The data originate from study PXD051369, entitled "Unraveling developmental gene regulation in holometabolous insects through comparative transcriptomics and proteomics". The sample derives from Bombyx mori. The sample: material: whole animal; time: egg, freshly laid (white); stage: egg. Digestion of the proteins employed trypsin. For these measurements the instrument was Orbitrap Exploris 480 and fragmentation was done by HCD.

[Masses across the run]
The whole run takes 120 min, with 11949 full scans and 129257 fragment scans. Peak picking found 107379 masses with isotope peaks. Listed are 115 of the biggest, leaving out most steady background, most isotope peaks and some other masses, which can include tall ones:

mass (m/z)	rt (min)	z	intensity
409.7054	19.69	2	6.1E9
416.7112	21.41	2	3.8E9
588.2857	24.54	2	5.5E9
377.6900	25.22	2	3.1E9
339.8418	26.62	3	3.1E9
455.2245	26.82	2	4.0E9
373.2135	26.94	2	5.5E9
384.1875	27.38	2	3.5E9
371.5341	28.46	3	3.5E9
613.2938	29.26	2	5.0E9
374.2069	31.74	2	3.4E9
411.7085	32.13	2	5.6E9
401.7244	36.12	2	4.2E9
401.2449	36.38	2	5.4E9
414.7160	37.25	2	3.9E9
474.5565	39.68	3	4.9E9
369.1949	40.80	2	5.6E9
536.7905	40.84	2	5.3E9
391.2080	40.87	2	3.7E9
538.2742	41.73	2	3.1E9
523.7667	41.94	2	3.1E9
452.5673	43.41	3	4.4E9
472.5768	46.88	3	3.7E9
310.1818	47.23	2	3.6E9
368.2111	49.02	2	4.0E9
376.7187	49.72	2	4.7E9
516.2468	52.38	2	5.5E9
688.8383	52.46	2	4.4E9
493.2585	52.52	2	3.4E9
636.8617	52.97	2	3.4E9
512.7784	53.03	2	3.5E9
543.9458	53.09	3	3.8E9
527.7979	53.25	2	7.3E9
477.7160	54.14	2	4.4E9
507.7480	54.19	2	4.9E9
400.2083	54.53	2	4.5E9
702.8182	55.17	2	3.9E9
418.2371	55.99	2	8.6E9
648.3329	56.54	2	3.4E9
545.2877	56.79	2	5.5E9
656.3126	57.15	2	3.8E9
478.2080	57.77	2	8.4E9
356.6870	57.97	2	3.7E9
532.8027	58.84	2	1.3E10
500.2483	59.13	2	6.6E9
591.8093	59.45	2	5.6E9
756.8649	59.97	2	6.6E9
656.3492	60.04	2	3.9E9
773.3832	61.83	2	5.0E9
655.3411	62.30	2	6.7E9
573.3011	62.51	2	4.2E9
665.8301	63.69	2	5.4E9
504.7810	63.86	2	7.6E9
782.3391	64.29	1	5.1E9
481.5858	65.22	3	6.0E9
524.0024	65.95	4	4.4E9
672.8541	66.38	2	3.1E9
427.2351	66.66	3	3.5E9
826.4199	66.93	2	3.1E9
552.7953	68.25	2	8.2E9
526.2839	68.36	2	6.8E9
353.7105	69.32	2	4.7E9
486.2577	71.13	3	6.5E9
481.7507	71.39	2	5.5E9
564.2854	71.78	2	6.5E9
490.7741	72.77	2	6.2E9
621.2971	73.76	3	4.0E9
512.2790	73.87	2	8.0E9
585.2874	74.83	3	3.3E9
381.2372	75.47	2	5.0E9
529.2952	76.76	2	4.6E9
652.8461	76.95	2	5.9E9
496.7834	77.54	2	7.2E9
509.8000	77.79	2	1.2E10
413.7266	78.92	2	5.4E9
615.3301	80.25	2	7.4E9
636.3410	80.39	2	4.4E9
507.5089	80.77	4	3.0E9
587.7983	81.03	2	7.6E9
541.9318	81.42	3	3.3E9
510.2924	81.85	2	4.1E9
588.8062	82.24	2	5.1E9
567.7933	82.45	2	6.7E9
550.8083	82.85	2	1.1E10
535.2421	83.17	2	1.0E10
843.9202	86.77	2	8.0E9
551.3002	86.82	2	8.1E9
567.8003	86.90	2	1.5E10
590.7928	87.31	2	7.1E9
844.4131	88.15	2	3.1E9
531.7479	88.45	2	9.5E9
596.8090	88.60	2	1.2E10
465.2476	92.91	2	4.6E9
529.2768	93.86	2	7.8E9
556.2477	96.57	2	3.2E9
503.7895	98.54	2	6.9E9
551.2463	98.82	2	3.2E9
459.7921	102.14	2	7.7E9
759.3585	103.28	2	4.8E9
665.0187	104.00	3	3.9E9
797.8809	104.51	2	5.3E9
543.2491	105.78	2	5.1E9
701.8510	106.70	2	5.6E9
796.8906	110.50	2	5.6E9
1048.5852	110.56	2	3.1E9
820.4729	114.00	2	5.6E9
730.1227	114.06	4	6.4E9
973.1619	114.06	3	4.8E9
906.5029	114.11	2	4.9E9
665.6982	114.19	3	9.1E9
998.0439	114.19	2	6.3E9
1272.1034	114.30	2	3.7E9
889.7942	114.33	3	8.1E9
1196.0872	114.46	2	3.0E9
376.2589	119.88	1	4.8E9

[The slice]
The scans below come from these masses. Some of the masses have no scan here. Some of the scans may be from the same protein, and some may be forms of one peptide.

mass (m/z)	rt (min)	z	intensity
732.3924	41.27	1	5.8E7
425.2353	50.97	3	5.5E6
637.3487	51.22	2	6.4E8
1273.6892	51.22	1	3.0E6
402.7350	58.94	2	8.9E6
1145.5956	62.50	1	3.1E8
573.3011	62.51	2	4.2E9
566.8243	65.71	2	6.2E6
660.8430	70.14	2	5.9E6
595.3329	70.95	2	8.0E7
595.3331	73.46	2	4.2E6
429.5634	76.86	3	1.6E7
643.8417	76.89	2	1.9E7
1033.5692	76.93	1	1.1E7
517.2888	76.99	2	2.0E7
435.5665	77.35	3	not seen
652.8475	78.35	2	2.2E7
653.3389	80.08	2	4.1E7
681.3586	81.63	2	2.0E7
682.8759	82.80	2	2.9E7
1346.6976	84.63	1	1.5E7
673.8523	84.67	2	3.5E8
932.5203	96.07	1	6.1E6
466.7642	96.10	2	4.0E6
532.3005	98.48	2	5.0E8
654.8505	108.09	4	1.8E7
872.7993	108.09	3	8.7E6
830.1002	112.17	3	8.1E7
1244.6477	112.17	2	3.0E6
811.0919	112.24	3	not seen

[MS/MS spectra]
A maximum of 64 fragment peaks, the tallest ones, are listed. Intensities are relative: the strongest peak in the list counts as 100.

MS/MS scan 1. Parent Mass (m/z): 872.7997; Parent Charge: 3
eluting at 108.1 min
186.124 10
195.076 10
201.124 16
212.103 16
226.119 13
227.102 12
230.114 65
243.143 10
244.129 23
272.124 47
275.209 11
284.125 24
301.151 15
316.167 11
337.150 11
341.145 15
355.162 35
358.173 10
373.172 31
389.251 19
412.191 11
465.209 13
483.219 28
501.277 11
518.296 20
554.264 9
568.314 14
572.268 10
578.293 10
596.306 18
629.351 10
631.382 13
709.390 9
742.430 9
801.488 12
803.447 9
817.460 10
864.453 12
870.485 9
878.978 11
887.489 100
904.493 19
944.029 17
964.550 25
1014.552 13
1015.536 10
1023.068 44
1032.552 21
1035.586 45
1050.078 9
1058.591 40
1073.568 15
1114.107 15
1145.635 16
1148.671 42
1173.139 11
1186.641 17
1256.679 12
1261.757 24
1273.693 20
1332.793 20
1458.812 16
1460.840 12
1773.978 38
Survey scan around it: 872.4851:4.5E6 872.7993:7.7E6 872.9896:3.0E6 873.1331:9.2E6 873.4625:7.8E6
Peptide candidates:
1. DGVTQAGTLPAFK(cam)QIQSWIENKK | probable, 90%
Ion assignments: 275.209 = y2 | 389.251 = y3 | 518.296 = y4 | 631.382 = y5 | 817.460 = y6 | 904.493 = y7 | 1032.552 = y8 | 1145.635 = y9 | 1273.693 = y10 | 1458.812 = y11 | 803.447 = y12++ | 1773.978 = y14 | 887.489 = y14++ | 944.029 = y15++ | 1023.068 = y17++ | 1058.591 = y18++ | 1173.139 = y20++ | 272.124 = b3 | 373.172 = b4 | 572.268 = b6 | 1014.552 = y8-H2O | 1015.536 = y8-NH3 | 1256.679 = y10-NH3 | 878.978 = y14-NH3++ | 1050.078 = y18-NH3++ | 1114.107 = y19-NH3++ | 355.162 = b4-H2O | 483.219 = b5-H2O | 554.264 = b6-H2O | 244.129 = a3 | 201.124 = int VT | 212.103 = int TQ-H2O | 230.114 = int TQ | 301.151 = int TQA | 316.167 = int PAF | 358.173 = int TQAG | 742.430 = int PAFK(cam)QI

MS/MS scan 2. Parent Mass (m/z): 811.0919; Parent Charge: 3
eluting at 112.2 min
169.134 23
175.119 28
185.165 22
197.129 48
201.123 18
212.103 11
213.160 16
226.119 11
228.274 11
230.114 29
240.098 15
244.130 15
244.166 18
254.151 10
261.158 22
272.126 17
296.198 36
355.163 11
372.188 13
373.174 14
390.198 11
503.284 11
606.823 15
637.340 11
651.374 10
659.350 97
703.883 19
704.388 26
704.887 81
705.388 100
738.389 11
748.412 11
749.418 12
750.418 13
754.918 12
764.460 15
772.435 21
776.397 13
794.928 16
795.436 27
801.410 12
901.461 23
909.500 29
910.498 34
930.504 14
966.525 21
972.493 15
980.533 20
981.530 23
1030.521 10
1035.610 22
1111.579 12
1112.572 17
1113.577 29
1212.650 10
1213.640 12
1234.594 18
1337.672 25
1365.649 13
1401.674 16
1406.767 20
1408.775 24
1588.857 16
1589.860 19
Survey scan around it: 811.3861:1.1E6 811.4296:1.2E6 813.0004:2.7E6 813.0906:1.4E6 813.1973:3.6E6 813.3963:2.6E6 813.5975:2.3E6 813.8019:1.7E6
Against scan 1, the neutral mass is about 185.12 Da lighter. Shared peaks include that scan's b3 and b4. Moved by the same mass, divided by the ion's charge: that scan's y14 to 1588.857 (y13 here), y14++ to 794.928 (y13++ here), y17++ to 930.504 (y16++ here).
Peptide candidates:
1. DGVTQAGTLPAFKQIQSWIENK | probable, 90%
Ion assignments: 261.158 = y2 | 390.198 = y3 | 503.284 = y4 | 776.397 = y6 | 637.340 = y10++ | 1588.857 = y13 | 794.928 = y13++ | 930.504 = y16++ | 272.126 = b3 | 373.174 = b4 | 372.188 = y3-H2O | 355.163 = b4-H2O | 244.130 = a3 | 795.436 = y13++ M+1 | 1589.860 = y13 M+1

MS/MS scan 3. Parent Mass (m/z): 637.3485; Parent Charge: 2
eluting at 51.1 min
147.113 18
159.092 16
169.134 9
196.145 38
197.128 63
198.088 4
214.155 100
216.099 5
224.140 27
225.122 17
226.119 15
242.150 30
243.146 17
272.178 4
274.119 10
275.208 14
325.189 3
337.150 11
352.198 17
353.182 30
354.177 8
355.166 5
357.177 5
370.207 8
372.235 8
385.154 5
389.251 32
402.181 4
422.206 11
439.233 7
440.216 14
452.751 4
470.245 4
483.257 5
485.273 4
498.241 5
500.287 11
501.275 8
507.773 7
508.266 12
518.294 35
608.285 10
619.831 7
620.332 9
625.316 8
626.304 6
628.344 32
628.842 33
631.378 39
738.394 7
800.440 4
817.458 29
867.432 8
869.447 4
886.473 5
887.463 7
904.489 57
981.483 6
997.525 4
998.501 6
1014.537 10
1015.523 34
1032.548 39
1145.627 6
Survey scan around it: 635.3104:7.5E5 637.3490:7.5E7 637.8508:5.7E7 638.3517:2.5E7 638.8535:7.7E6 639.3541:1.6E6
Against scan 1, the neutral mass is about 1342.69 Da lighter. The peaks in common include scan 1's y2, y3, y4, y5, y6, y7, y8 and y9.
Peptide candidates:
1. QIQSWIENKK | secure, 99%
Ion assignments: 147.113 = y1 | 275.208 = y2 | 389.251 = y3 | 518.294 = y4 | 631.378 = y5 | 817.458 = y6 | 904.489 = y7 | 452.751 = y7++ | 1032.548 = y8 | 1145.627 = y9 | 242.150 = b2 | 370.207 = b3 | 500.287 = y4-H2O | 886.473 = y7-H2O | 887.463 = y7-NH3 | 1014.537 = y8-H2O | 1015.523 = y8-NH3 | 507.773 = y8-H2O++ | 508.266 = y8-NH3++ | 224.140 = b2-H2O | 225.122 = b2-NH3 | 352.198 = b3-H2O | 353.182 = b3-NH3 | 439.233 = b4-H2O | 440.216 = b4-NH3 | 625.316 = b5-H2O | 738.394 = b6-H2O | 867.432 = b7-H2O | 981.483 = b8-H2O | 214.155 = a2 | 628.344 = prec-H2O++ | 628.842 = prec-NH3++ | 198.088 = int QS-H2O | 216.099 = int QS | 243.146 = int NK | 274.119 = int SW | 357.177 = int IEN | 402.181 = int QSW | 485.273 = int IENK | 159.092 = Imm-W

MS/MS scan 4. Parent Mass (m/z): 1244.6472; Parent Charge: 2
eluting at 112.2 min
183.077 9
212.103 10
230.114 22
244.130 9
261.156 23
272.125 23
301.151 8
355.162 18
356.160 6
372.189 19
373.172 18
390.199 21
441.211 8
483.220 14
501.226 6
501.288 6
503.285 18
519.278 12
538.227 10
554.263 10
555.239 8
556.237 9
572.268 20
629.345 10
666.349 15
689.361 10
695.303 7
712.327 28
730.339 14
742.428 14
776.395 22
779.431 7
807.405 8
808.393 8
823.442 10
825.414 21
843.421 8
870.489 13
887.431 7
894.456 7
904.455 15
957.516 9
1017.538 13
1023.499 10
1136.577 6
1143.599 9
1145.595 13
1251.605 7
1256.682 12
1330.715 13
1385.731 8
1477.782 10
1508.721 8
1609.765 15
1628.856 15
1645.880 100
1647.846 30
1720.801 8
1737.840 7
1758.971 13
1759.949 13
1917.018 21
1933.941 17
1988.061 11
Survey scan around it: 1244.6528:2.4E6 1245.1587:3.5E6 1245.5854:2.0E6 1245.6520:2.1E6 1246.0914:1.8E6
Compared with scan 2, this peptide measures about 57.03 Da heavier. The peaks in common include that scan's b3, b4, y2, y3, y4 and y6. Shifted by that mass, divided by the ion's charge: that scan's y13 to 1645.880, y13++ to 823.442.
Peptide candidates:
1. DGVTQAGTLPAFK(cam)QIQSWIENK | probable, 90%
Ion assignments: 261.156 = y2 | 390.199 = y3 | 503.285 = y4 | 689.361 = y5 | 776.395 = y6 | 904.455 = y7 | 1017.538 = y8 | 1145.595 = y9 | 1330.715 = y10 | 1477.782 = y11 | 1645.880 = y13 | 823.442 = y13++ | 1758.971 = y14 | 1917.018 = y16 | 1988.061 = y17 | 272.125 = b3 | 373.172 = b4 | 501.226 = b5 | 572.268 = b6 | 730.339 = b8 | 843.421 = b9 | 372.189 = y3-H2O | 887.431 = y7-NH3 | 1628.856 = y13-NH3 | 355.162 = b4-H2O | 483.220 = b5-H2O | 554.263 = b6-H2O | 555.239 = b6-NH3 | 712.327 = b8-H2O | 825.414 = b9-H2O | 244.130 = a3 | 212.103 = int TQ-H2O | 230.114 = int TQ | 301.151 = int TQA | 629.345 = int PAFK(cam)Q | 742.428 = int PAFK(cam)QI

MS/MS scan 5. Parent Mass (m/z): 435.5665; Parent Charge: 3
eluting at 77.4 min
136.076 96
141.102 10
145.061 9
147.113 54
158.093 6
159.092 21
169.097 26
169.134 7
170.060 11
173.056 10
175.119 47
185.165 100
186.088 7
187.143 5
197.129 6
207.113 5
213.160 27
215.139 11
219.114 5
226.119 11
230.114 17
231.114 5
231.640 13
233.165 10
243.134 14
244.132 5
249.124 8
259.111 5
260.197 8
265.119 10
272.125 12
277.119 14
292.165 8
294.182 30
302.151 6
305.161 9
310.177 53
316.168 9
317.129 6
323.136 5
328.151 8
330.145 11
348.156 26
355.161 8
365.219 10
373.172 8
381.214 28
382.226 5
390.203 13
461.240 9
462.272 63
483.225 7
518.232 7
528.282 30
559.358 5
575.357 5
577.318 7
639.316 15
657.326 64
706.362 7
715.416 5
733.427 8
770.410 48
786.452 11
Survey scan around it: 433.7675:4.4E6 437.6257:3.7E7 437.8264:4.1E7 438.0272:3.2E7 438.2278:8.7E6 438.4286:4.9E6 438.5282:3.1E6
Relative to scan 2, the neutral mass is about 1126.58 Da lighter. Shared peaks include that scan's b3 and b4. Shifted by that mass, divided by the ion's charge: scan 2's y13 to 462.272 (y4 here), y13++ to 231.640 (y4++ here).
Peptide candidates:
1. DGVTQAGTLPAFK | secure, 99%
Ion assignments: 147.113 = y1 | 294.182 = y2 | 365.219 = y3 | 462.272 = y4 | 231.640 = y4++ | 575.357 = y5 | 733.427 = y7 | 173.056 = b2 | 272.125 = b3 | 373.172 = b4 | 715.416 = y7-H2O | 786.452 = y8-H2O | 355.161 = b4-H2O | 483.225 = b5-H2O | 145.061 = a2 | 244.132 = a3 | 230.114 = int AGT | 316.168 = int PAF

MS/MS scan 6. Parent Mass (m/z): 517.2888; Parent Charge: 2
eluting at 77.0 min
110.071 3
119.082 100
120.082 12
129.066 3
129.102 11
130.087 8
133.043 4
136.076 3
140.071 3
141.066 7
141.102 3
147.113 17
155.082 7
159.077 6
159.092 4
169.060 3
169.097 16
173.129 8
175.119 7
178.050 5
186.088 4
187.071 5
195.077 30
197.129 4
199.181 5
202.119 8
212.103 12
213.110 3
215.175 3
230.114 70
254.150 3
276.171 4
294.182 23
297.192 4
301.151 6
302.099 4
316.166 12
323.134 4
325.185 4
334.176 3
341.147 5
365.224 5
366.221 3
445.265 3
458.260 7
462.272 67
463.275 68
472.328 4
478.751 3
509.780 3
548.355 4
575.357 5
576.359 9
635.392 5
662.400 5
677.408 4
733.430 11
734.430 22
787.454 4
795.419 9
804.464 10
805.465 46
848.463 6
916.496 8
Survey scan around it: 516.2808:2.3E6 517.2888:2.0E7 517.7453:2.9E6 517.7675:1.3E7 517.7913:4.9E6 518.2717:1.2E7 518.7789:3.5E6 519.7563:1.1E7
Compared with scan 5, the neutral mass is about 271.11 Da lighter. The peaks in common include that scan's y1, y2, y4, y5 and y7.
Peptide candidates:
1. TQAGTLPAFK | secure, 99%
Ion assignments: 147.113 = y1 | 294.182 = y2 | 462.272 = y4 | 575.357 = y5 | 733.430 = y7 | 804.464 = y8 | 230.114 = b2 | 301.151 = b3 | 129.102 = y1-H2O | 130.087 = y1-NH3 | 276.171 = y2-H2O | 212.103 = b2-H2O | 341.147 = b4-NH3 | 202.119 = a2 | 316.166 = int PAF | 120.082 = Imm-F

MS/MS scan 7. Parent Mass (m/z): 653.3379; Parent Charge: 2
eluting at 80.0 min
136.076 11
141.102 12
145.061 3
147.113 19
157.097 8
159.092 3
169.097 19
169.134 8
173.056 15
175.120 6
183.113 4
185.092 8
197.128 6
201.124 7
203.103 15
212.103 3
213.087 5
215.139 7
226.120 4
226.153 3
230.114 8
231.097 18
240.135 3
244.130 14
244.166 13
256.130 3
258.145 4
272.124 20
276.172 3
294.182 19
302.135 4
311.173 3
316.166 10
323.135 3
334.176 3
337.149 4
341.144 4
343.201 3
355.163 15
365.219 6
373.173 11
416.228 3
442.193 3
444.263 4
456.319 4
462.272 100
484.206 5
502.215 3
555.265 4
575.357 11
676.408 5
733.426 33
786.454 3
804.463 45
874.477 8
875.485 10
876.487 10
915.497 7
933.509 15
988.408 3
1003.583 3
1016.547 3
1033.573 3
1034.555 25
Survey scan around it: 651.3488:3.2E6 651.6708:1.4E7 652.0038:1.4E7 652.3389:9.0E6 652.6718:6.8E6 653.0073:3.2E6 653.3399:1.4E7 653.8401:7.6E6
Relative to scan 5, the neutral mass is about 0.98 Da heavier. The peaks in common include scan 5's b3, b4, y1, y2, y3, y4, y5 and y7.
Peptide candidates:
1. DGVTQ(deam)AGTLPAFK | secure, 99%
Ion assignments: 147.113 = y1 | 294.182 = y2 | 365.219 = y3 | 462.272 = y4 | 575.357 = y5 | 676.408 = y6 | 733.426 = y7 | 804.463 = y8 | 933.509 = y9 | 1034.555 = y10 | 173.056 = b2 | 272.124 = b3 | 373.173 = b4 | 502.215 = b5 | 276.172 = y2-H2O | 444.263 = y4-H2O | 786.454 = y8-H2O | 915.497 = y9-H2O | 1016.547 = y10-H2O | 355.163 = b4-H2O | 484.206 = b5-H2O | 145.061 = a2 | 244.130 = a3 | 141.102 = int PA-CO | 157.097 = int GV | 169.097 = int PA | 183.113 = int VT-H2O | 197.128 = int TL-H2O | 201.124 = int VT | 203.103 = int TQ(deam)-CO | 212.103 = int AGT-H2O | 213.087 = int TQ(deam)-H2O | 215.139 = int TL | 230.114 = int AGT | 231.097 = int TQ(deam) | 240.135 = int GVT-H2O | 258.145 = int GVT | 302.135 = int TQ(deam)A | 316.166 = int PAF | 343.201 = int AGTL

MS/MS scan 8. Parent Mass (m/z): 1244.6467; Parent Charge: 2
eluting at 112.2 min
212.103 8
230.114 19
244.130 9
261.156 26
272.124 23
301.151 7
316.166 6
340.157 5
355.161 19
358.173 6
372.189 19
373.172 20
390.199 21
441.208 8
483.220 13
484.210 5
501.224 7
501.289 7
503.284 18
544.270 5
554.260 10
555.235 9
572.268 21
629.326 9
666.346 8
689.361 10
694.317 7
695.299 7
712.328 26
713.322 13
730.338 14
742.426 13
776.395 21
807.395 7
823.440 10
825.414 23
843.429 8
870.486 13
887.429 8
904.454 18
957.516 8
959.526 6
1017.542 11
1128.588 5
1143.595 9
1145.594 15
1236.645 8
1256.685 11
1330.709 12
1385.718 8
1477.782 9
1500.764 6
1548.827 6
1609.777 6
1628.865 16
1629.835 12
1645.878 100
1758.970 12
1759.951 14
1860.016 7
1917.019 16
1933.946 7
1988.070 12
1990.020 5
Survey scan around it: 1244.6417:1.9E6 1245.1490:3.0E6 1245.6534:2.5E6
The same precursor as scan 4 and at about the same time. Shared peaks include that scan's y9, y10, y11, y13, y13++, y14, y16 and y17.
Peptide candidates:
1. DGVTQAGTLPAFK(cam)QIQSWIENK | probable, 90%
Ion assignments: 261.156 = y2 | 390.199 = y3 | 503.284 = y4 | 689.361 = y5 | 776.395 = y6 | 904.454 = y7 | 1017.542 = y8 | 1145.594 = y9 | 1330.709 = y10 | 1477.782 = y11 | 1548.827 = y12 | 1645.878 = y13 | 823.440 = y13++ | 1758.970 = y14 | 1860.016 = y15 | 1917.019 = y16 | 1988.070 = y17 | 272.124 = b3 | 373.172 = b4 | 501.224 = b5 | 572.268 = b6 | 730.338 = b8 | 843.429 = b9 | 372.189 = y3-H2O | 887.429 = y7-NH3 | 1628.865 = y13-NH3 | 355.161 = b4-H2O | 483.220 = b5-H2O | 484.210 = b5-NH3 | 554.260 = b6-H2O | 555.235 = b6-NH3 | 712.328 = b8-H2O | 825.414 = b9-H2O | 244.130 = a3 | 544.270 = a6 | 212.103 = int TQ-H2O | 230.114 = int TQ | 301.151 = int TQA | 316.166 = int PAF | 358.173 = int TQAG | 742.426 = int PAFK(cam)QI

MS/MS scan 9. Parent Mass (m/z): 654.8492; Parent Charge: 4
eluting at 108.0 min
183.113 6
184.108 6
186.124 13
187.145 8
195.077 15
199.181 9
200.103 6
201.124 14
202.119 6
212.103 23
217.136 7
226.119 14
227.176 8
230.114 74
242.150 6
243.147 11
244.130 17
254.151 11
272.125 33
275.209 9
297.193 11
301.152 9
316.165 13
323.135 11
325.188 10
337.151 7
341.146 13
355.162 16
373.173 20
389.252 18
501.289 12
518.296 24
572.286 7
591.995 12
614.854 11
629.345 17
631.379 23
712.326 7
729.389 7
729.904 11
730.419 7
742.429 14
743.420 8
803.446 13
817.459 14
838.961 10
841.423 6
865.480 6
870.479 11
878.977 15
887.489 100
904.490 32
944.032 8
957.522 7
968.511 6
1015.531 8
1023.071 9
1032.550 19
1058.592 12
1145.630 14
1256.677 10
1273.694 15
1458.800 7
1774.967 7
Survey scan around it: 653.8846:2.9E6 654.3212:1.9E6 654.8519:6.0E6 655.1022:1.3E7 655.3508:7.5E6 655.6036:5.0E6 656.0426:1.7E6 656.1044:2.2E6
The same neutral mass as scan 1, in a different charge state and at about the same time. Shared peaks include scan 1's y9, y10, y11, y12++, y14++, y15++, y17++ and y18++.
Peptide candidates:
1. DGVTQAGTLPAFK(cam)QIQSWIENKK | probable, 90%
Ion assignments: 275.209 = y2 | 389.252 = y3 | 518.296 = y4 | 631.379 = y5 | 817.459 = y6 | 904.490 = y7 | 1032.550 = y8 | 1145.630 = y9 | 1273.694 = y10 | 1458.800 = y11 | 729.904 = y11++ | 803.446 = y12++ | 838.961 = y13++ | 887.489 = y14++ | 591.995 = y14+++ | 944.032 = y15++ | 1023.071 = y17++ | 1058.592 = y18++ | 272.125 = b3 | 373.173 = b4 | 1015.531 = y8-NH3 | 1256.677 = y10-NH3 | 878.977 = y14-NH3++ | 355.162 = b4-H2O | 712.326 = b8-H2O | 244.130 = a3 | 183.113 = int VT-H2O | 200.103 = int QA | 201.124 = int VT | 202.119 = int TQ-CO | 212.103 = int TQ-H2O | 230.114 = int TQ | 242.150 = int QI | 243.147 = int NK | 301.152 = int TQA | 316.165 = int PAF | 629.345 = int PAFK(cam)Q | 742.429 = int PAFK(cam)QI

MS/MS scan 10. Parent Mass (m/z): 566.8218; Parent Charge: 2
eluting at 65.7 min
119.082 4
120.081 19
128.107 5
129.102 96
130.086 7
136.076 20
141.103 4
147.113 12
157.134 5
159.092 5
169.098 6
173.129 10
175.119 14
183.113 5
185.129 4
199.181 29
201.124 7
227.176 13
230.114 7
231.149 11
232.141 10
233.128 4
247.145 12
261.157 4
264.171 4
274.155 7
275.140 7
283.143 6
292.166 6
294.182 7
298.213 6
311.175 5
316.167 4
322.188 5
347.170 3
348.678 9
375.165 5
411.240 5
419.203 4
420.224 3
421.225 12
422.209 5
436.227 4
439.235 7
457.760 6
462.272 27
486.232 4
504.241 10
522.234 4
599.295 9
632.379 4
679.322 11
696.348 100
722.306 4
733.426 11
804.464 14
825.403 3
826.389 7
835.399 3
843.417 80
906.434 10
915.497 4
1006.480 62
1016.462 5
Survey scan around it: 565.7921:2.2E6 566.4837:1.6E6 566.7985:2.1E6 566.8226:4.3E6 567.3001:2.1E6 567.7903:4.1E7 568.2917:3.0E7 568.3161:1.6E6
Relative to scan 6, the neutral mass is about 99.07 Da heavier. The peaks in common include that scan's y1, y2, y4, y7 and y8.
Peptide candidates:
1. VTQAGTLPAFK | secure, 99%
Ion assignments: 147.113 = y1 | 294.182 = y2 | 462.272 = y4 | 733.426 = y7 | 804.464 = y8 | 201.124 = b2 | 129.102 = y1-H2O | 130.086 = y1-NH3 | 915.497 = y9-NH3 | 457.760 = y9-H2O++ | 183.113 = b2-H2O | 311.175 = b3-H2O | 439.235 = b5-H2O | 173.129 = a2 | 120.081 = Imm-F

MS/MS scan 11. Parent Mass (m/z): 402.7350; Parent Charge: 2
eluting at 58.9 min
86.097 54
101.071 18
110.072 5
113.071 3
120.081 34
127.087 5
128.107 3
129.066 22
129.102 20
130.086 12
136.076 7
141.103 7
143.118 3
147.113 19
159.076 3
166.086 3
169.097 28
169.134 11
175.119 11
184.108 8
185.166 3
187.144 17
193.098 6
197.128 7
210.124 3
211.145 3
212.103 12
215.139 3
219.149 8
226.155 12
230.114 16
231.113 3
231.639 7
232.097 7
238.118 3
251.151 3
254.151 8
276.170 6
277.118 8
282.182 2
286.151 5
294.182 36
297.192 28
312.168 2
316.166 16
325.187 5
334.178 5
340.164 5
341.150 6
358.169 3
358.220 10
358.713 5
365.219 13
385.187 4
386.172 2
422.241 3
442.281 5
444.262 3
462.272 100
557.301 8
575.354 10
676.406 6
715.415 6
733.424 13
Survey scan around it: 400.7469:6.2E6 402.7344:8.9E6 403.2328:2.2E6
Relative to scan 6, this peptide measures about 229.11 Da lighter. Recurring here: that scan's y1, y2, y4, y5 and y7.
Peptide candidates:
1. AGTLPAFK | secure, 99%
Ion assignments: 147.113 = y1 | 294.182 = y2 | 365.219 = y3 | 462.272 = y4 | 231.639 = y4++ | 575.354 = y5 | 676.406 = y6 | 733.424 = y7 | 129.066 = b2 | 230.114 = b3 | 129.102 = y1-H2O | 130.086 = y1-NH3 | 276.170 = y2-H2O | 444.262 = y4-H2O | 715.415 = y7-H2O | 212.103 = b3-H2O | 325.187 = b4-H2O | 422.241 = b5-H2O | 101.071 = a2 | 141.103 = int PA-CO | 159.076 = int GT | 169.097 = int PA | 187.144 = int TL-CO | 197.128 = int TL-H2O | 211.145 = int LP | 215.139 = int TL | 282.182 = int LPA | 316.166 = int PAF | 86.097 = Imm-L/I | 120.081 = Imm-F

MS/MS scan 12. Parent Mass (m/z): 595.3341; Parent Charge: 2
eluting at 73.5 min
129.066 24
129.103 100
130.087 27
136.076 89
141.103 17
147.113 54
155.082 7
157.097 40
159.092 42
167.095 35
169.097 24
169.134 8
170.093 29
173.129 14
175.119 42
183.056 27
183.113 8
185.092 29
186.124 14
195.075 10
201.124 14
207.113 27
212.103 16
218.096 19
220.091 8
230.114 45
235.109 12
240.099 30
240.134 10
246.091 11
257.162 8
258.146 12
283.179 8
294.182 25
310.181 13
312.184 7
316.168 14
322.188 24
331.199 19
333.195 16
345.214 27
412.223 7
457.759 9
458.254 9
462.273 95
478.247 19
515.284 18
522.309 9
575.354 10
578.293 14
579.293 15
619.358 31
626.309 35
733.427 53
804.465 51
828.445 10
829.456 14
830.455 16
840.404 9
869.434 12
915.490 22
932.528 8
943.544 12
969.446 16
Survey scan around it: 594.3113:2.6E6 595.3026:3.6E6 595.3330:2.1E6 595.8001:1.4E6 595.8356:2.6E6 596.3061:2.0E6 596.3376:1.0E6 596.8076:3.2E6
Relative to scan 10, this peptide measures about 57.02 Da heavier. Shared peaks include that scan's y1, y2, y4, y7 and y8. Moved by the same mass: that scan's b2 to 258.146 (b3 here).
Peptide candidates:
1. GVTQAGTLPAFK | secure, 99%
Ion assignments: 147.113 = y1 | 294.182 = y2 | 462.273 = y4 | 575.354 = y5 | 733.427 = y7 | 804.465 = y8 | 932.528 = y9 | 157.097 = b2 | 258.146 = b3 | 130.087 = y1-NH3 | 915.490 = y9-NH3 | 457.759 = y9-H2O++ | 458.254 = y9-NH3++ | 240.134 = b3-H2O | 129.103 = a2 | 212.103 = int AGT-H2O | 230.114 = int AGT | 316.168 = int PAF

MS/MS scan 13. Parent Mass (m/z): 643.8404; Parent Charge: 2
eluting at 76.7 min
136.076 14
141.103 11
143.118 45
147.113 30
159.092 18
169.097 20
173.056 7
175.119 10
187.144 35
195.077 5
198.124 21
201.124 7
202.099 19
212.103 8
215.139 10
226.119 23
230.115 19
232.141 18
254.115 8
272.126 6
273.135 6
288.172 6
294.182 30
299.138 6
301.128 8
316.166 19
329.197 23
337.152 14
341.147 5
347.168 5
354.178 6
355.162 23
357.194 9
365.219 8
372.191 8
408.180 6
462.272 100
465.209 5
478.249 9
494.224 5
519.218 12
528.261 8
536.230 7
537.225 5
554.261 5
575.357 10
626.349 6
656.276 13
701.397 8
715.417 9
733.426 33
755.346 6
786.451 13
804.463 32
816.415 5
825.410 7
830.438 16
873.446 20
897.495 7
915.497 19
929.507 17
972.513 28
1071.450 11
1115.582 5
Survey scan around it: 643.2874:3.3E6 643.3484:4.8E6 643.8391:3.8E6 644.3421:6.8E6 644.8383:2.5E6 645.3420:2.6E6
Compared with scan 5, this peptide measures about 18.01 Da lighter. Recurring here: that scan's b2, b3, y1, y2, y3, y4, y5 and y7. Moved by the same mass: scan 5's b4 to 355.162.
Peptide candidates:
1. DGVT(-h2o)QAGTLPAFK | probable, 85%
Ion assignments: 147.113 = y1 | 294.182 = y2 | 365.219 = y3 | 462.272 = y4 | 575.357 = y5 | 733.426 = y7 | 804.463 = y8 | 173.056 = b2 | 272.126 = b3 | 355.162 = b4 | 554.261 = b6 | 825.410 = b9 | 715.417 = y7-H2O | 786.451 = y8-H2O | 915.497 = y9-NH3 | 254.115 = b3-H2O | 337.152 = b4-H2O | 465.209 = b5-H2O | 212.103 = int AGT-H2O | 230.115 = int AGT | 316.166 = int PAF

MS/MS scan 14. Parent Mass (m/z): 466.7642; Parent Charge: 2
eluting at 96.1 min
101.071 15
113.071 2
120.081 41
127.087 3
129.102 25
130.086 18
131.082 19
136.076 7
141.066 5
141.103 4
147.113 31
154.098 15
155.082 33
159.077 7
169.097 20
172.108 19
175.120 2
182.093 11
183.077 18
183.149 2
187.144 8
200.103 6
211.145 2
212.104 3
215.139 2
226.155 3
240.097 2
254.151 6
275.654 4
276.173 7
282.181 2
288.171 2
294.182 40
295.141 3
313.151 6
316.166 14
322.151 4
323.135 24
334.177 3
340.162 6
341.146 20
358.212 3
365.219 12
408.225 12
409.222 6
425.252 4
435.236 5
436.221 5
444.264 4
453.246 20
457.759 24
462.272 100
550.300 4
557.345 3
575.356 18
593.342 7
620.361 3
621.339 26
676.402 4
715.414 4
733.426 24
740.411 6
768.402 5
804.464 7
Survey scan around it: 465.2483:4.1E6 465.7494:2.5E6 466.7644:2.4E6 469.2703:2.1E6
Compared with scan 6, this peptide measures about 101.05 Da lighter. The peaks in common include that scan's y1, y2, y4, y5, y7 and y8. Moved by the same mass: scan 6's b3 to 200.103 (b2 here).
Peptide candidates:
1. QAGTLPAFK | secure, 99%
Ion assignments: 147.113 = y1 | 294.182 = y2 | 365.219 = y3 | 462.272 = y4 | 575.356 = y5 | 676.402 = y6 | 733.426 = y7 | 804.464 = y8 | 200.103 = b2 | 129.102 = y1-H2O | 130.086 = y1-NH3 | 276.173 = y2-H2O | 444.264 = y4-H2O | 715.414 = y7-H2O | 358.212 = y7-H2O++ | 182.093 = b2-H2O | 183.077 = b2-NH3 | 240.097 = b3-NH3 | 340.162 = b4-H2O | 341.146 = b4-NH3 | 453.246 = b5-H2O | 550.300 = b6-H2O | 621.339 = b7-H2O | 768.402 = b8-H2O | 101.071 = a1 | 172.108 = a2 | 457.759 = prec-H2O++ | 131.082 = int GT-CO | 141.066 = int GT-H2O | 141.103 = int PA-CO | 159.077 = int GT | 169.097 = int PA | 183.149 = int LP-CO | 187.144 = int TL-CO | 211.145 = int LP | 215.139 = int TL | 282.181 = int LPA | 316.166 = int PAF | 120.081 = Imm-F

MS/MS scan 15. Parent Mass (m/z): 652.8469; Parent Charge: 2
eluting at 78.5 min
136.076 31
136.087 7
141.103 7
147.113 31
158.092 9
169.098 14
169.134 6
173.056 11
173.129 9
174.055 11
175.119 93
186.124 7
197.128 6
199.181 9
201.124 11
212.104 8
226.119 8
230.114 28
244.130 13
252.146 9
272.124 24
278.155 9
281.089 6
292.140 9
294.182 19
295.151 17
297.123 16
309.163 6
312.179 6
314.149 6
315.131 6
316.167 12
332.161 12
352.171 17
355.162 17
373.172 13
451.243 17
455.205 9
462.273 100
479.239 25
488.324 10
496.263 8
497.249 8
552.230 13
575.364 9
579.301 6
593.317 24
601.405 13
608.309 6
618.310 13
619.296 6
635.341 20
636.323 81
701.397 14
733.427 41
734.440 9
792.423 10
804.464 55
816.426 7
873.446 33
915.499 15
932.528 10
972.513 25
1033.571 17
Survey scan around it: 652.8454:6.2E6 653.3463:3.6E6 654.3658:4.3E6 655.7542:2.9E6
Same neutral mass as scan 5, at another charge. Shared peaks include scan 5's b2, b3, b4, y1, y2, y4 and y7.
Peptide candidates:
1. DGVTQAGTLPAFK | secure, 99%
Ion assignments: 147.113 = y1 | 294.182 = y2 | 462.273 = y4 | 733.427 = y7 | 804.464 = y8 | 932.528 = y9 | 1033.571 = y10 | 173.056 = b2 | 272.124 = b3 | 373.172 = b4 | 915.499 = y9-NH3 | 355.162 = b4-H2O | 244.130 = a3 | 212.104 = int AGT-H2O | 230.114 = int AGT | 316.167 = int PAF

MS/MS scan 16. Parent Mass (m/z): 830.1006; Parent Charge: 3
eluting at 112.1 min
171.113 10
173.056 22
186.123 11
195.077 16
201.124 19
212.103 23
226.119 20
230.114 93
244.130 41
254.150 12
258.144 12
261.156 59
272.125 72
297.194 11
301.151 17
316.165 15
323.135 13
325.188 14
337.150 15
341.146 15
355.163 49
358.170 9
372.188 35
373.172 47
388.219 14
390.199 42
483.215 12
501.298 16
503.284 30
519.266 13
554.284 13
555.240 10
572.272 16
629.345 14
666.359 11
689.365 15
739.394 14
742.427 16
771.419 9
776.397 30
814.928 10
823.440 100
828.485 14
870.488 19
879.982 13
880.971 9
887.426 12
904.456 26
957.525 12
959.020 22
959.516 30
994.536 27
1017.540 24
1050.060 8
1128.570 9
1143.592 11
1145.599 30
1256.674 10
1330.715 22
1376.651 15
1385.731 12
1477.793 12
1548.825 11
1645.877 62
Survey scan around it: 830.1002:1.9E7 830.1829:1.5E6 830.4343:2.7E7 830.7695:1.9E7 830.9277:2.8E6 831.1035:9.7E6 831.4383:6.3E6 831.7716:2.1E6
The same neutral mass as scan 4, in a different charge state and at about the same time. Shared peaks include that scan's y6, y7, y8, y9, y10, y11, y13 and y13++.
Peptide candidates:
1. DGVTQAGTLPAFK(cam)QIQSWIENK | probable, 90%
Ion assignments: 261.156 = y2 | 390.199 = y3 | 503.284 = y4 | 689.365 = y5 | 776.397 = y6 | 904.456 = y7 | 1017.540 = y8 | 1145.599 = y9 | 1330.715 = y10 | 1477.793 = y11 | 739.394 = y11++ | 1548.825 = y12 | 1645.877 = y13 | 823.440 = y13++ | 879.982 = y14++ | 959.020 = y16++ | 994.536 = y17++ | 173.056 = b2 | 272.125 = b3 | 373.172 = b4 | 572.272 = b6 | 1050.060 = b19++ | 372.188 = y3-H2O | 887.426 = y7-NH3 | 1128.570 = y9-NH3 | 814.928 = y13-NH3++ | 355.163 = b4-H2O | 555.240 = b6-NH3 | 244.130 = a3 | 201.124 = int VT | 212.103 = int TQ-H2O | 230.114 = int TQ | 258.144 = int GVT | 301.151 = int TQA | 316.165 = int PAF | 358.170 = int TQAG | 629.345 = int PAFK(cam)Q | 742.427 = int PAFK(cam)QI | 959.516 = y16++ M+1

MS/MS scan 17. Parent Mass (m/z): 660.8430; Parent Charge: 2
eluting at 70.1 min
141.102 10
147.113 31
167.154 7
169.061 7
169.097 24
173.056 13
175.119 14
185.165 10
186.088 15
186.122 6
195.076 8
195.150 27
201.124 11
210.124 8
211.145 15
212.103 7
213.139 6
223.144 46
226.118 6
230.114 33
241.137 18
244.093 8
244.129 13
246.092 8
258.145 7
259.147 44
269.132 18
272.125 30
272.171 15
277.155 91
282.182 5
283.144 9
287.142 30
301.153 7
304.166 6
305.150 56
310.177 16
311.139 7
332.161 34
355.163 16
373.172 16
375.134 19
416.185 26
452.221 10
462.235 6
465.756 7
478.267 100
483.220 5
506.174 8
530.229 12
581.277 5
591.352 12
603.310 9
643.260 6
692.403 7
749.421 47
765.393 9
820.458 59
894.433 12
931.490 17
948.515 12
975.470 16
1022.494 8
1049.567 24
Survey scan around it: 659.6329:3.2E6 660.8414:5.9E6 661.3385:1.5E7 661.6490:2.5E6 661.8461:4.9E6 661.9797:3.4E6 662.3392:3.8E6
Relative to scan 15, the neutral mass is about 15.99 Da heavier. Recurring here: that scan's b2, b3, b4 and y1. Moved by the same mass: that scan's y4 to 478.267, y7 to 749.421, y8 to 820.458, y9 to 948.515, y10 to 1049.567.
Peptide candidates:
1. DGVTQAGTLP(ox)AFK | uncertain, 55%
Ion assignments: 147.113 = y1 | 478.267 = y4 | 591.352 = y5 | 692.403 = y6 | 749.421 = y7 | 820.458 = y8 | 948.515 = y9 | 1049.567 = y10 | 173.056 = b2 | 272.125 = b3 | 373.172 = b4 | 277.155 = y2-NH3 | 931.490 = y9-NH3 | 465.756 = y9-H2O++ | 355.163 = b4-H2O | 483.220 = b5-H2O | 244.129 = a3 | 201.124 = int VT | 212.103 = int TQ-H2O | 230.114 = int TQ | 258.145 = int GVT | 301.153 = int TQA | 332.161 = int P(ox)AF

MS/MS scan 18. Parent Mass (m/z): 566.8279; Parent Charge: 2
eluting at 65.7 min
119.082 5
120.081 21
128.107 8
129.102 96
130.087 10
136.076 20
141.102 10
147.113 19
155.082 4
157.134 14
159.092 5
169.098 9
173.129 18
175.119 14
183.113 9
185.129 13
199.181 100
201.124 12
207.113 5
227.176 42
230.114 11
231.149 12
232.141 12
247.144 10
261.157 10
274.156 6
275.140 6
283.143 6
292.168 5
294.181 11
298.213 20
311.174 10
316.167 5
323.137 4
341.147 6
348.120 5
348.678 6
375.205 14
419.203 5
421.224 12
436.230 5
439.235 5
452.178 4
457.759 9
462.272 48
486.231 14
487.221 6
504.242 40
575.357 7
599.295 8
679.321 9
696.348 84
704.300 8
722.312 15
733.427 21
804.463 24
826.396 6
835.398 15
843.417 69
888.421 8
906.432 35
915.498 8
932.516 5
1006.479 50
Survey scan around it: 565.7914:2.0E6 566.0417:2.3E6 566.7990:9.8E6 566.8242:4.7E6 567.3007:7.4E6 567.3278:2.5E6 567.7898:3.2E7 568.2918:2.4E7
The same precursor as scan 10 and at about the same time. The peaks in common include that scan's b2, y1, y2, y4, y7 and y8.
Peptide candidates:
1. VTQAGTLPAFK | probable, 90%
Ion assignments: 147.113 = y1 | 294.181 = y2 | 462.272 = y4 | 575.357 = y5 | 733.427 = y7 | 804.463 = y8 | 932.516 = y9 | 201.124 = b2 | 129.102 = y1-H2O | 130.087 = y1-NH3 | 915.498 = y9-NH3 | 457.759 = y9-H2O++ | 183.113 = b2-H2O | 311.174 = b3-H2O | 439.235 = b5-H2O | 173.129 = a2 | 230.114 = int AGT | 316.167 = int PAF | 120.081 = Imm-F

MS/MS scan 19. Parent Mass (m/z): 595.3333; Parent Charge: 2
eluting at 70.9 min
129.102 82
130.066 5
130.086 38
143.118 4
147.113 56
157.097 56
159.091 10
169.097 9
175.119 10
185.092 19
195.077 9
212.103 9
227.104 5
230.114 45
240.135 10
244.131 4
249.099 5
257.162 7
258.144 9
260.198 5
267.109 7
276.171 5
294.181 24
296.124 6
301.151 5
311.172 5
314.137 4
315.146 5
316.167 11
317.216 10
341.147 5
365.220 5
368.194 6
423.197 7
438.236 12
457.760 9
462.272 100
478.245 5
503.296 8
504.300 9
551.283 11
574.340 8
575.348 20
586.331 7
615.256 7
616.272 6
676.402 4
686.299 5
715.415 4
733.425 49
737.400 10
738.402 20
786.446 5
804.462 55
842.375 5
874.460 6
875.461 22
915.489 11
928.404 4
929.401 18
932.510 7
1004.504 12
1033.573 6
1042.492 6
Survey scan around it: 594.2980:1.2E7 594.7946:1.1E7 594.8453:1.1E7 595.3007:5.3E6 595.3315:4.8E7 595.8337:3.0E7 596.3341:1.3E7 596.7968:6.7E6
The same precursor as scan 12, but 3 min earlier. Recurring here: scan 12's b2, b3, y1, y2, y4, y7 and y8.
Peptide candidates:
1. GVTQAGTLPAFK | secure, 99%
Ion assignments: 147.113 = y1 | 294.181 = y2 | 365.220 = y3 | 462.272 = y4 | 676.402 = y6 | 733.425 = y7 | 804.462 = y8 | 1033.573 = y10 | 157.097 = b2 | 258.144 = b3 | 130.086 = y1-NH3 | 276.171 = y2-H2O | 715.415 = y7-H2O | 786.446 = y8-H2O | 915.489 = y9-NH3 | 457.760 = y9-H2O++ | 240.135 = b3-H2O | 368.194 = b4-H2O | 129.102 = a2 | 586.331 = prec-H2O++ | 169.097 = int PA | 212.103 = int TQ-H2O | 230.114 = int TQ | 301.151 = int TQA | 316.167 = int PAF

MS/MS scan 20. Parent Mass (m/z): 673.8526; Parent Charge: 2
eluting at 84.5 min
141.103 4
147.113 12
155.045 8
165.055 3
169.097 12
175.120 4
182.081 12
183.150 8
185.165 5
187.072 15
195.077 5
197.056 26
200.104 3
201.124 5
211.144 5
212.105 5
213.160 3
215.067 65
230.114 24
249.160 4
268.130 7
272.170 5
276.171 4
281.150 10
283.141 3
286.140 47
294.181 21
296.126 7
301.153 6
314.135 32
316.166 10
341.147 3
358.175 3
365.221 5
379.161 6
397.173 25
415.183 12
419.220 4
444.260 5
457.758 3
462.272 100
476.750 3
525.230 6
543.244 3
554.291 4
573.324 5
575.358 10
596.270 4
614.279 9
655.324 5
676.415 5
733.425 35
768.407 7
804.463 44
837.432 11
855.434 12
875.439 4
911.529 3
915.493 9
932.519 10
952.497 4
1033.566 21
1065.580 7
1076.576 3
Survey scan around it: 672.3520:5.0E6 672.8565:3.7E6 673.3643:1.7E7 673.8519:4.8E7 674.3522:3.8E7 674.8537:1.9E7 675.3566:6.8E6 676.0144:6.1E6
Against scan 15, the neutral mass is about 42.01 Da heavier. The peaks in common include that scan's y1, y2, y4, y7, y8, y9 and y10. Moved by the same mass: scan 15's b2 to 215.067, b3 to 314.135, b4 to 415.183.
Peptide candidates:
1. (ac)-DGVTQAGTLPAFK | probable, 85%
Ion assignments: 147.113 = y1 | 294.181 = y2 | 365.221 = y3 | 462.272 = y4 | 575.358 = y5 | 733.425 = y7 | 804.463 = y8 | 932.519 = y9 | 1033.566 = y10 | 215.067 = b2 | 314.135 = b3 | 415.183 = b4 | 543.244 = b5 | 614.279 = b6 | 276.171 = y2-H2O | 444.260 = y4-H2O | 915.493 = y9-NH3 | 457.758 = y9-H2O++ | 197.056 = b2-H2O | 296.126 = b3-H2O | 397.173 = b4-H2O | 525.230 = b5-H2O | 596.270 = b6-H2O | 187.072 = a2 | 286.140 = a3 | 141.103 = int PA-CO | 169.097 = int PA | 183.150 = int LP-CO | 200.104 = int QA | 201.124 = int VT | 211.144 = int LP | 212.105 = int TQ-H2O | 230.114 = int TQ | 283.141 = int TQA-H2O | 301.153 = int TQA | 316.166 = int PAF | 358.175 = int TQAG

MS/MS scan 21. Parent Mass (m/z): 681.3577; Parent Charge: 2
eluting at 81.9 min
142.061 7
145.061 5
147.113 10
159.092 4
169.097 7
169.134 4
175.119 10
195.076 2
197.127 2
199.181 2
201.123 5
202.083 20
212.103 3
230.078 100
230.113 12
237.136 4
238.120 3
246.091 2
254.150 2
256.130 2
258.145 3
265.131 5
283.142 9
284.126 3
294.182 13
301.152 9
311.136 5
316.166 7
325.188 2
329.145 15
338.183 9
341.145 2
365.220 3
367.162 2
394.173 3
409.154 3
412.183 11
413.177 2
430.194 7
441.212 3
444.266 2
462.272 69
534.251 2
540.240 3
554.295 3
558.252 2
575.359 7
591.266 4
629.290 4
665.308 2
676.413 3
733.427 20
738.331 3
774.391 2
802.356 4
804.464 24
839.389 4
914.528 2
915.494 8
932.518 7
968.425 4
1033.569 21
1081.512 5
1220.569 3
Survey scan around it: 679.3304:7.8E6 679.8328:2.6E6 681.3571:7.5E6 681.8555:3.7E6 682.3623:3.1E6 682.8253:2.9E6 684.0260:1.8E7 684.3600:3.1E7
Compared with scan 15, this peptide measures about 57.02 Da heavier. The peaks in common include that scan's y1, y2, y4, y7, y8, y9 and y10. Shifted by that mass: that scan's b2 to 230.078, b3 to 329.145, b4 to 430.194.
Peptide candidates:
1. (cam)-DGVTQAGTLPAFK | uncertain, 60%
2. D(cam)GVTQAGTLPAFK | outside chance, 10%
Ion assignments, taking the likeliest candidate: 147.113 = y1 | 294.182 = y2 | 365.220 = y3 | 462.272 = y4 | 575.359 = y5 | 676.413 = y6 | 733.427 = y7 | 804.464 = y8 | 932.518 = y9 | 1033.569 = y10 | 230.078 = b2 | 329.145 = b3 | 430.194 = b4 | 558.252 = b5 | 629.290 = b6 | 915.494 = y9-NH3 | 311.136 = b3-H2O | 412.183 = b4-H2O | 540.240 = b5-H2O | 145.061 = a1 | 202.083 = a2 | 301.152 = a3 | 169.097 = int PA | 201.123 = int VT | 212.103 = int TQ-H2O | 230.113 = int TQ | 258.145 = int GVT | 316.166 = int PAF

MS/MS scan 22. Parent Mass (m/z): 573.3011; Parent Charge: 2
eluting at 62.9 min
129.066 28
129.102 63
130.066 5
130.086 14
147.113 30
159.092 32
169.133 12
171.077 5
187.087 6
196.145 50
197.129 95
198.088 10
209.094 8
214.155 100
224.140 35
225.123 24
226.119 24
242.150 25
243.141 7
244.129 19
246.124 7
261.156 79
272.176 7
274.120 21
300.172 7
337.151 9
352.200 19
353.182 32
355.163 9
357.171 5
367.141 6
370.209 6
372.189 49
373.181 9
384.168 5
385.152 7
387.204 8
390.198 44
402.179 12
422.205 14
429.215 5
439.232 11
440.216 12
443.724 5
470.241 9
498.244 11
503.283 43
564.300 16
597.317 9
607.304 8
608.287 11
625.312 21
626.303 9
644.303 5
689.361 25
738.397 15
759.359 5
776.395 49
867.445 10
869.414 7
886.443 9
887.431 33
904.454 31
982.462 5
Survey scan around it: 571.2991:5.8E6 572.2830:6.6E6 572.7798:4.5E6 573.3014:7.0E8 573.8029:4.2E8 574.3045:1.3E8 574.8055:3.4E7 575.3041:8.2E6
Compared with scan 3, the neutral mass is about 128.09 Da lighter. The peaks in common include scan 3's b2, b3 and y1. Moved by the same mass: that scan's y3 to 261.156 (y2 here), y4 to 390.198 (y3 here), y5 to 503.283 (y4 here), y6 to 689.361 (y5 here), y7 to 776.395 (y6 here).
Peptide candidates:
1. QIQSWIENK | secure, 99%
Ion assignments: 147.113 = y1 | 261.156 = y2 | 390.198 = y3 | 503.283 = y4 | 689.361 = y5 | 776.395 = y6 | 904.454 = y7 | 242.150 = b2 | 370.209 = b3 | 129.102 = y1-H2O | 130.086 = y1-NH3 | 244.129 = y2-NH3 | 372.189 = y3-H2O | 243.141 = y4-H2O++ | 886.443 = y7-H2O | 887.431 = y7-NH3 | 443.724 = y7-H2O++ | 224.140 = b2-H2O | 225.123 = b2-NH3 | 352.200 = b3-H2O | 353.182 = b3-NH3 | 439.232 = b4-H2O | 440.216 = b4-NH3 | 625.312 = b5-H2O | 738.397 = b6-H2O | 867.445 = b7-H2O | 982.462 = b8-NH3 | 214.155 = a2 | 564.300 = prec-H2O++ | 246.124 = int SW-CO | 272.176 = int WI-CO | 274.120 = int SW | 300.172 = int WI | 384.168 = int QSW-H2O | 387.204 = int SWI | 402.179 = int QSW | 429.215 = int WIE | 159.092 = Imm-W

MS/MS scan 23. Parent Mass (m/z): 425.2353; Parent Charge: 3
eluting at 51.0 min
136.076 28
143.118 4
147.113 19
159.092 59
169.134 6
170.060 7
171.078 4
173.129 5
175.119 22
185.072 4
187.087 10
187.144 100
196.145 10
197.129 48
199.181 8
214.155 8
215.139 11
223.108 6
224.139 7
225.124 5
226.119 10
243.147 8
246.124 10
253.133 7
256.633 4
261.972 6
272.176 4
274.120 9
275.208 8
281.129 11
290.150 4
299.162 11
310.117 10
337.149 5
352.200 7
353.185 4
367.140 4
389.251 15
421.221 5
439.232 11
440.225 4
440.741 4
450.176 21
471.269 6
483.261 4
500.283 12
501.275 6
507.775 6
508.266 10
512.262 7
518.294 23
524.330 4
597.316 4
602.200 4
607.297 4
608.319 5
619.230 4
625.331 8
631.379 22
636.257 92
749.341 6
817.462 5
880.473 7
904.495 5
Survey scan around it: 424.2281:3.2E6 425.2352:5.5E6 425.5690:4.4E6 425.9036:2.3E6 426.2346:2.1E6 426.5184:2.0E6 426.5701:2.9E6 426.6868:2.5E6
The same neutral mass as scan 3, at another charge and at about the same time. Recurring here: scan 3's y1, y2, y3, y4, y5, y6 and y7.
Peptide candidates:
1. QIQSWIENKK | secure, 99%
Ion assignments: 147.113 = y1 | 275.208 = y2 | 389.251 = y3 | 518.294 = y4 | 631.379 = y5 | 817.462 = y6 | 904.495 = y7 | 500.283 = y4-H2O | 507.775 = y8-H2O++ | 508.266 = y8-NH3++ | 224.139 = b2-H2O | 225.124 = b2-NH3 | 352.200 = b3-H2O | 353.185 = b3-NH3 | 439.232 = b4-H2O | 214.155 = a2 | 159.092 = Imm-W

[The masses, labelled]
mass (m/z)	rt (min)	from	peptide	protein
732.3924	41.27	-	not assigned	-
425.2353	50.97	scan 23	QIQSWIENKK	VG
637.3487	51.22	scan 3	QIQSWIENKK	VG
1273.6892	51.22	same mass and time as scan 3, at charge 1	QIQSWIENKK	VG
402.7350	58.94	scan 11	AGTLPAFK	VG
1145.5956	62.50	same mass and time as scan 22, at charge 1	QIQSWIENK	VG
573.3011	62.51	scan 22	QIQSWIENK	VG
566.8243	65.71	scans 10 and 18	VTQAGTLPAFK	VG
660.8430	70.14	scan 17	DGVTQAGTLP(ox)AFK (uncertain)	VG, if the peptide is right
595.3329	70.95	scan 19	GVTQAGTLPAFK	VG
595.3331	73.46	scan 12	GVTQAGTLPAFK	VG
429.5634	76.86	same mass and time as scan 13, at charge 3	DGVT(-h2o)QAGTLPAFK	VG
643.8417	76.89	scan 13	DGVT(-h2o)QAGTLPAFK	VG
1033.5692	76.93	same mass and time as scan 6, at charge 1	TQAGTLPAFK	VG
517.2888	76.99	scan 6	TQAGTLPAFK	VG
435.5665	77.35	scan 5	DGVTQAGTLPAFK	VG
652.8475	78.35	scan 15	DGVTQAGTLPAFK	VG
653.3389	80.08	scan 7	DGVTQ(deam)AGTLPAFK	VG
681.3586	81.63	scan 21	(cam)-DGVTQAGTLPAFK (uncertain)	VG, if the peptide is right
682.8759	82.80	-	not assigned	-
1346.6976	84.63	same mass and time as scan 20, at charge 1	(ac)-DGVTQAGTLPAFK	VG
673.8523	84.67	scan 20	(ac)-DGVTQAGTLPAFK	VG
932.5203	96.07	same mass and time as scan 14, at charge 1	QAGTLPAFK	VG
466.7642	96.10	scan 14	QAGTLPAFK	VG
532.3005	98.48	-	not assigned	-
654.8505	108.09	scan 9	DGVTQAGTLPAFK(cam)QIQSWIENKK	VG
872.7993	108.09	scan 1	DGVTQAGTLPAFK(cam)QIQSWIENKK	VG
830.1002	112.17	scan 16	DGVTQAGTLPAFK(cam)QIQSWIENK	VG
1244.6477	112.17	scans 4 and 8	DGVTQAGTLPAFK(cam)QIQSWIENK	VG
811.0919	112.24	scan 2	DGVTQAGTLPAFKQIQSWIENK	VG

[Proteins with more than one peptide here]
- Scans 1, 2, 3, 4, 5, 6, 7, 8, 9, 10, 11, 12, 13, 14, 15, 16, 18, 19, 20, 22 and 23: 10 peptides of Vitellogenin (VG, Q27309). These scans cover residues 503-525 of its 1782 residues. Scans 17 and 21 may belong here too.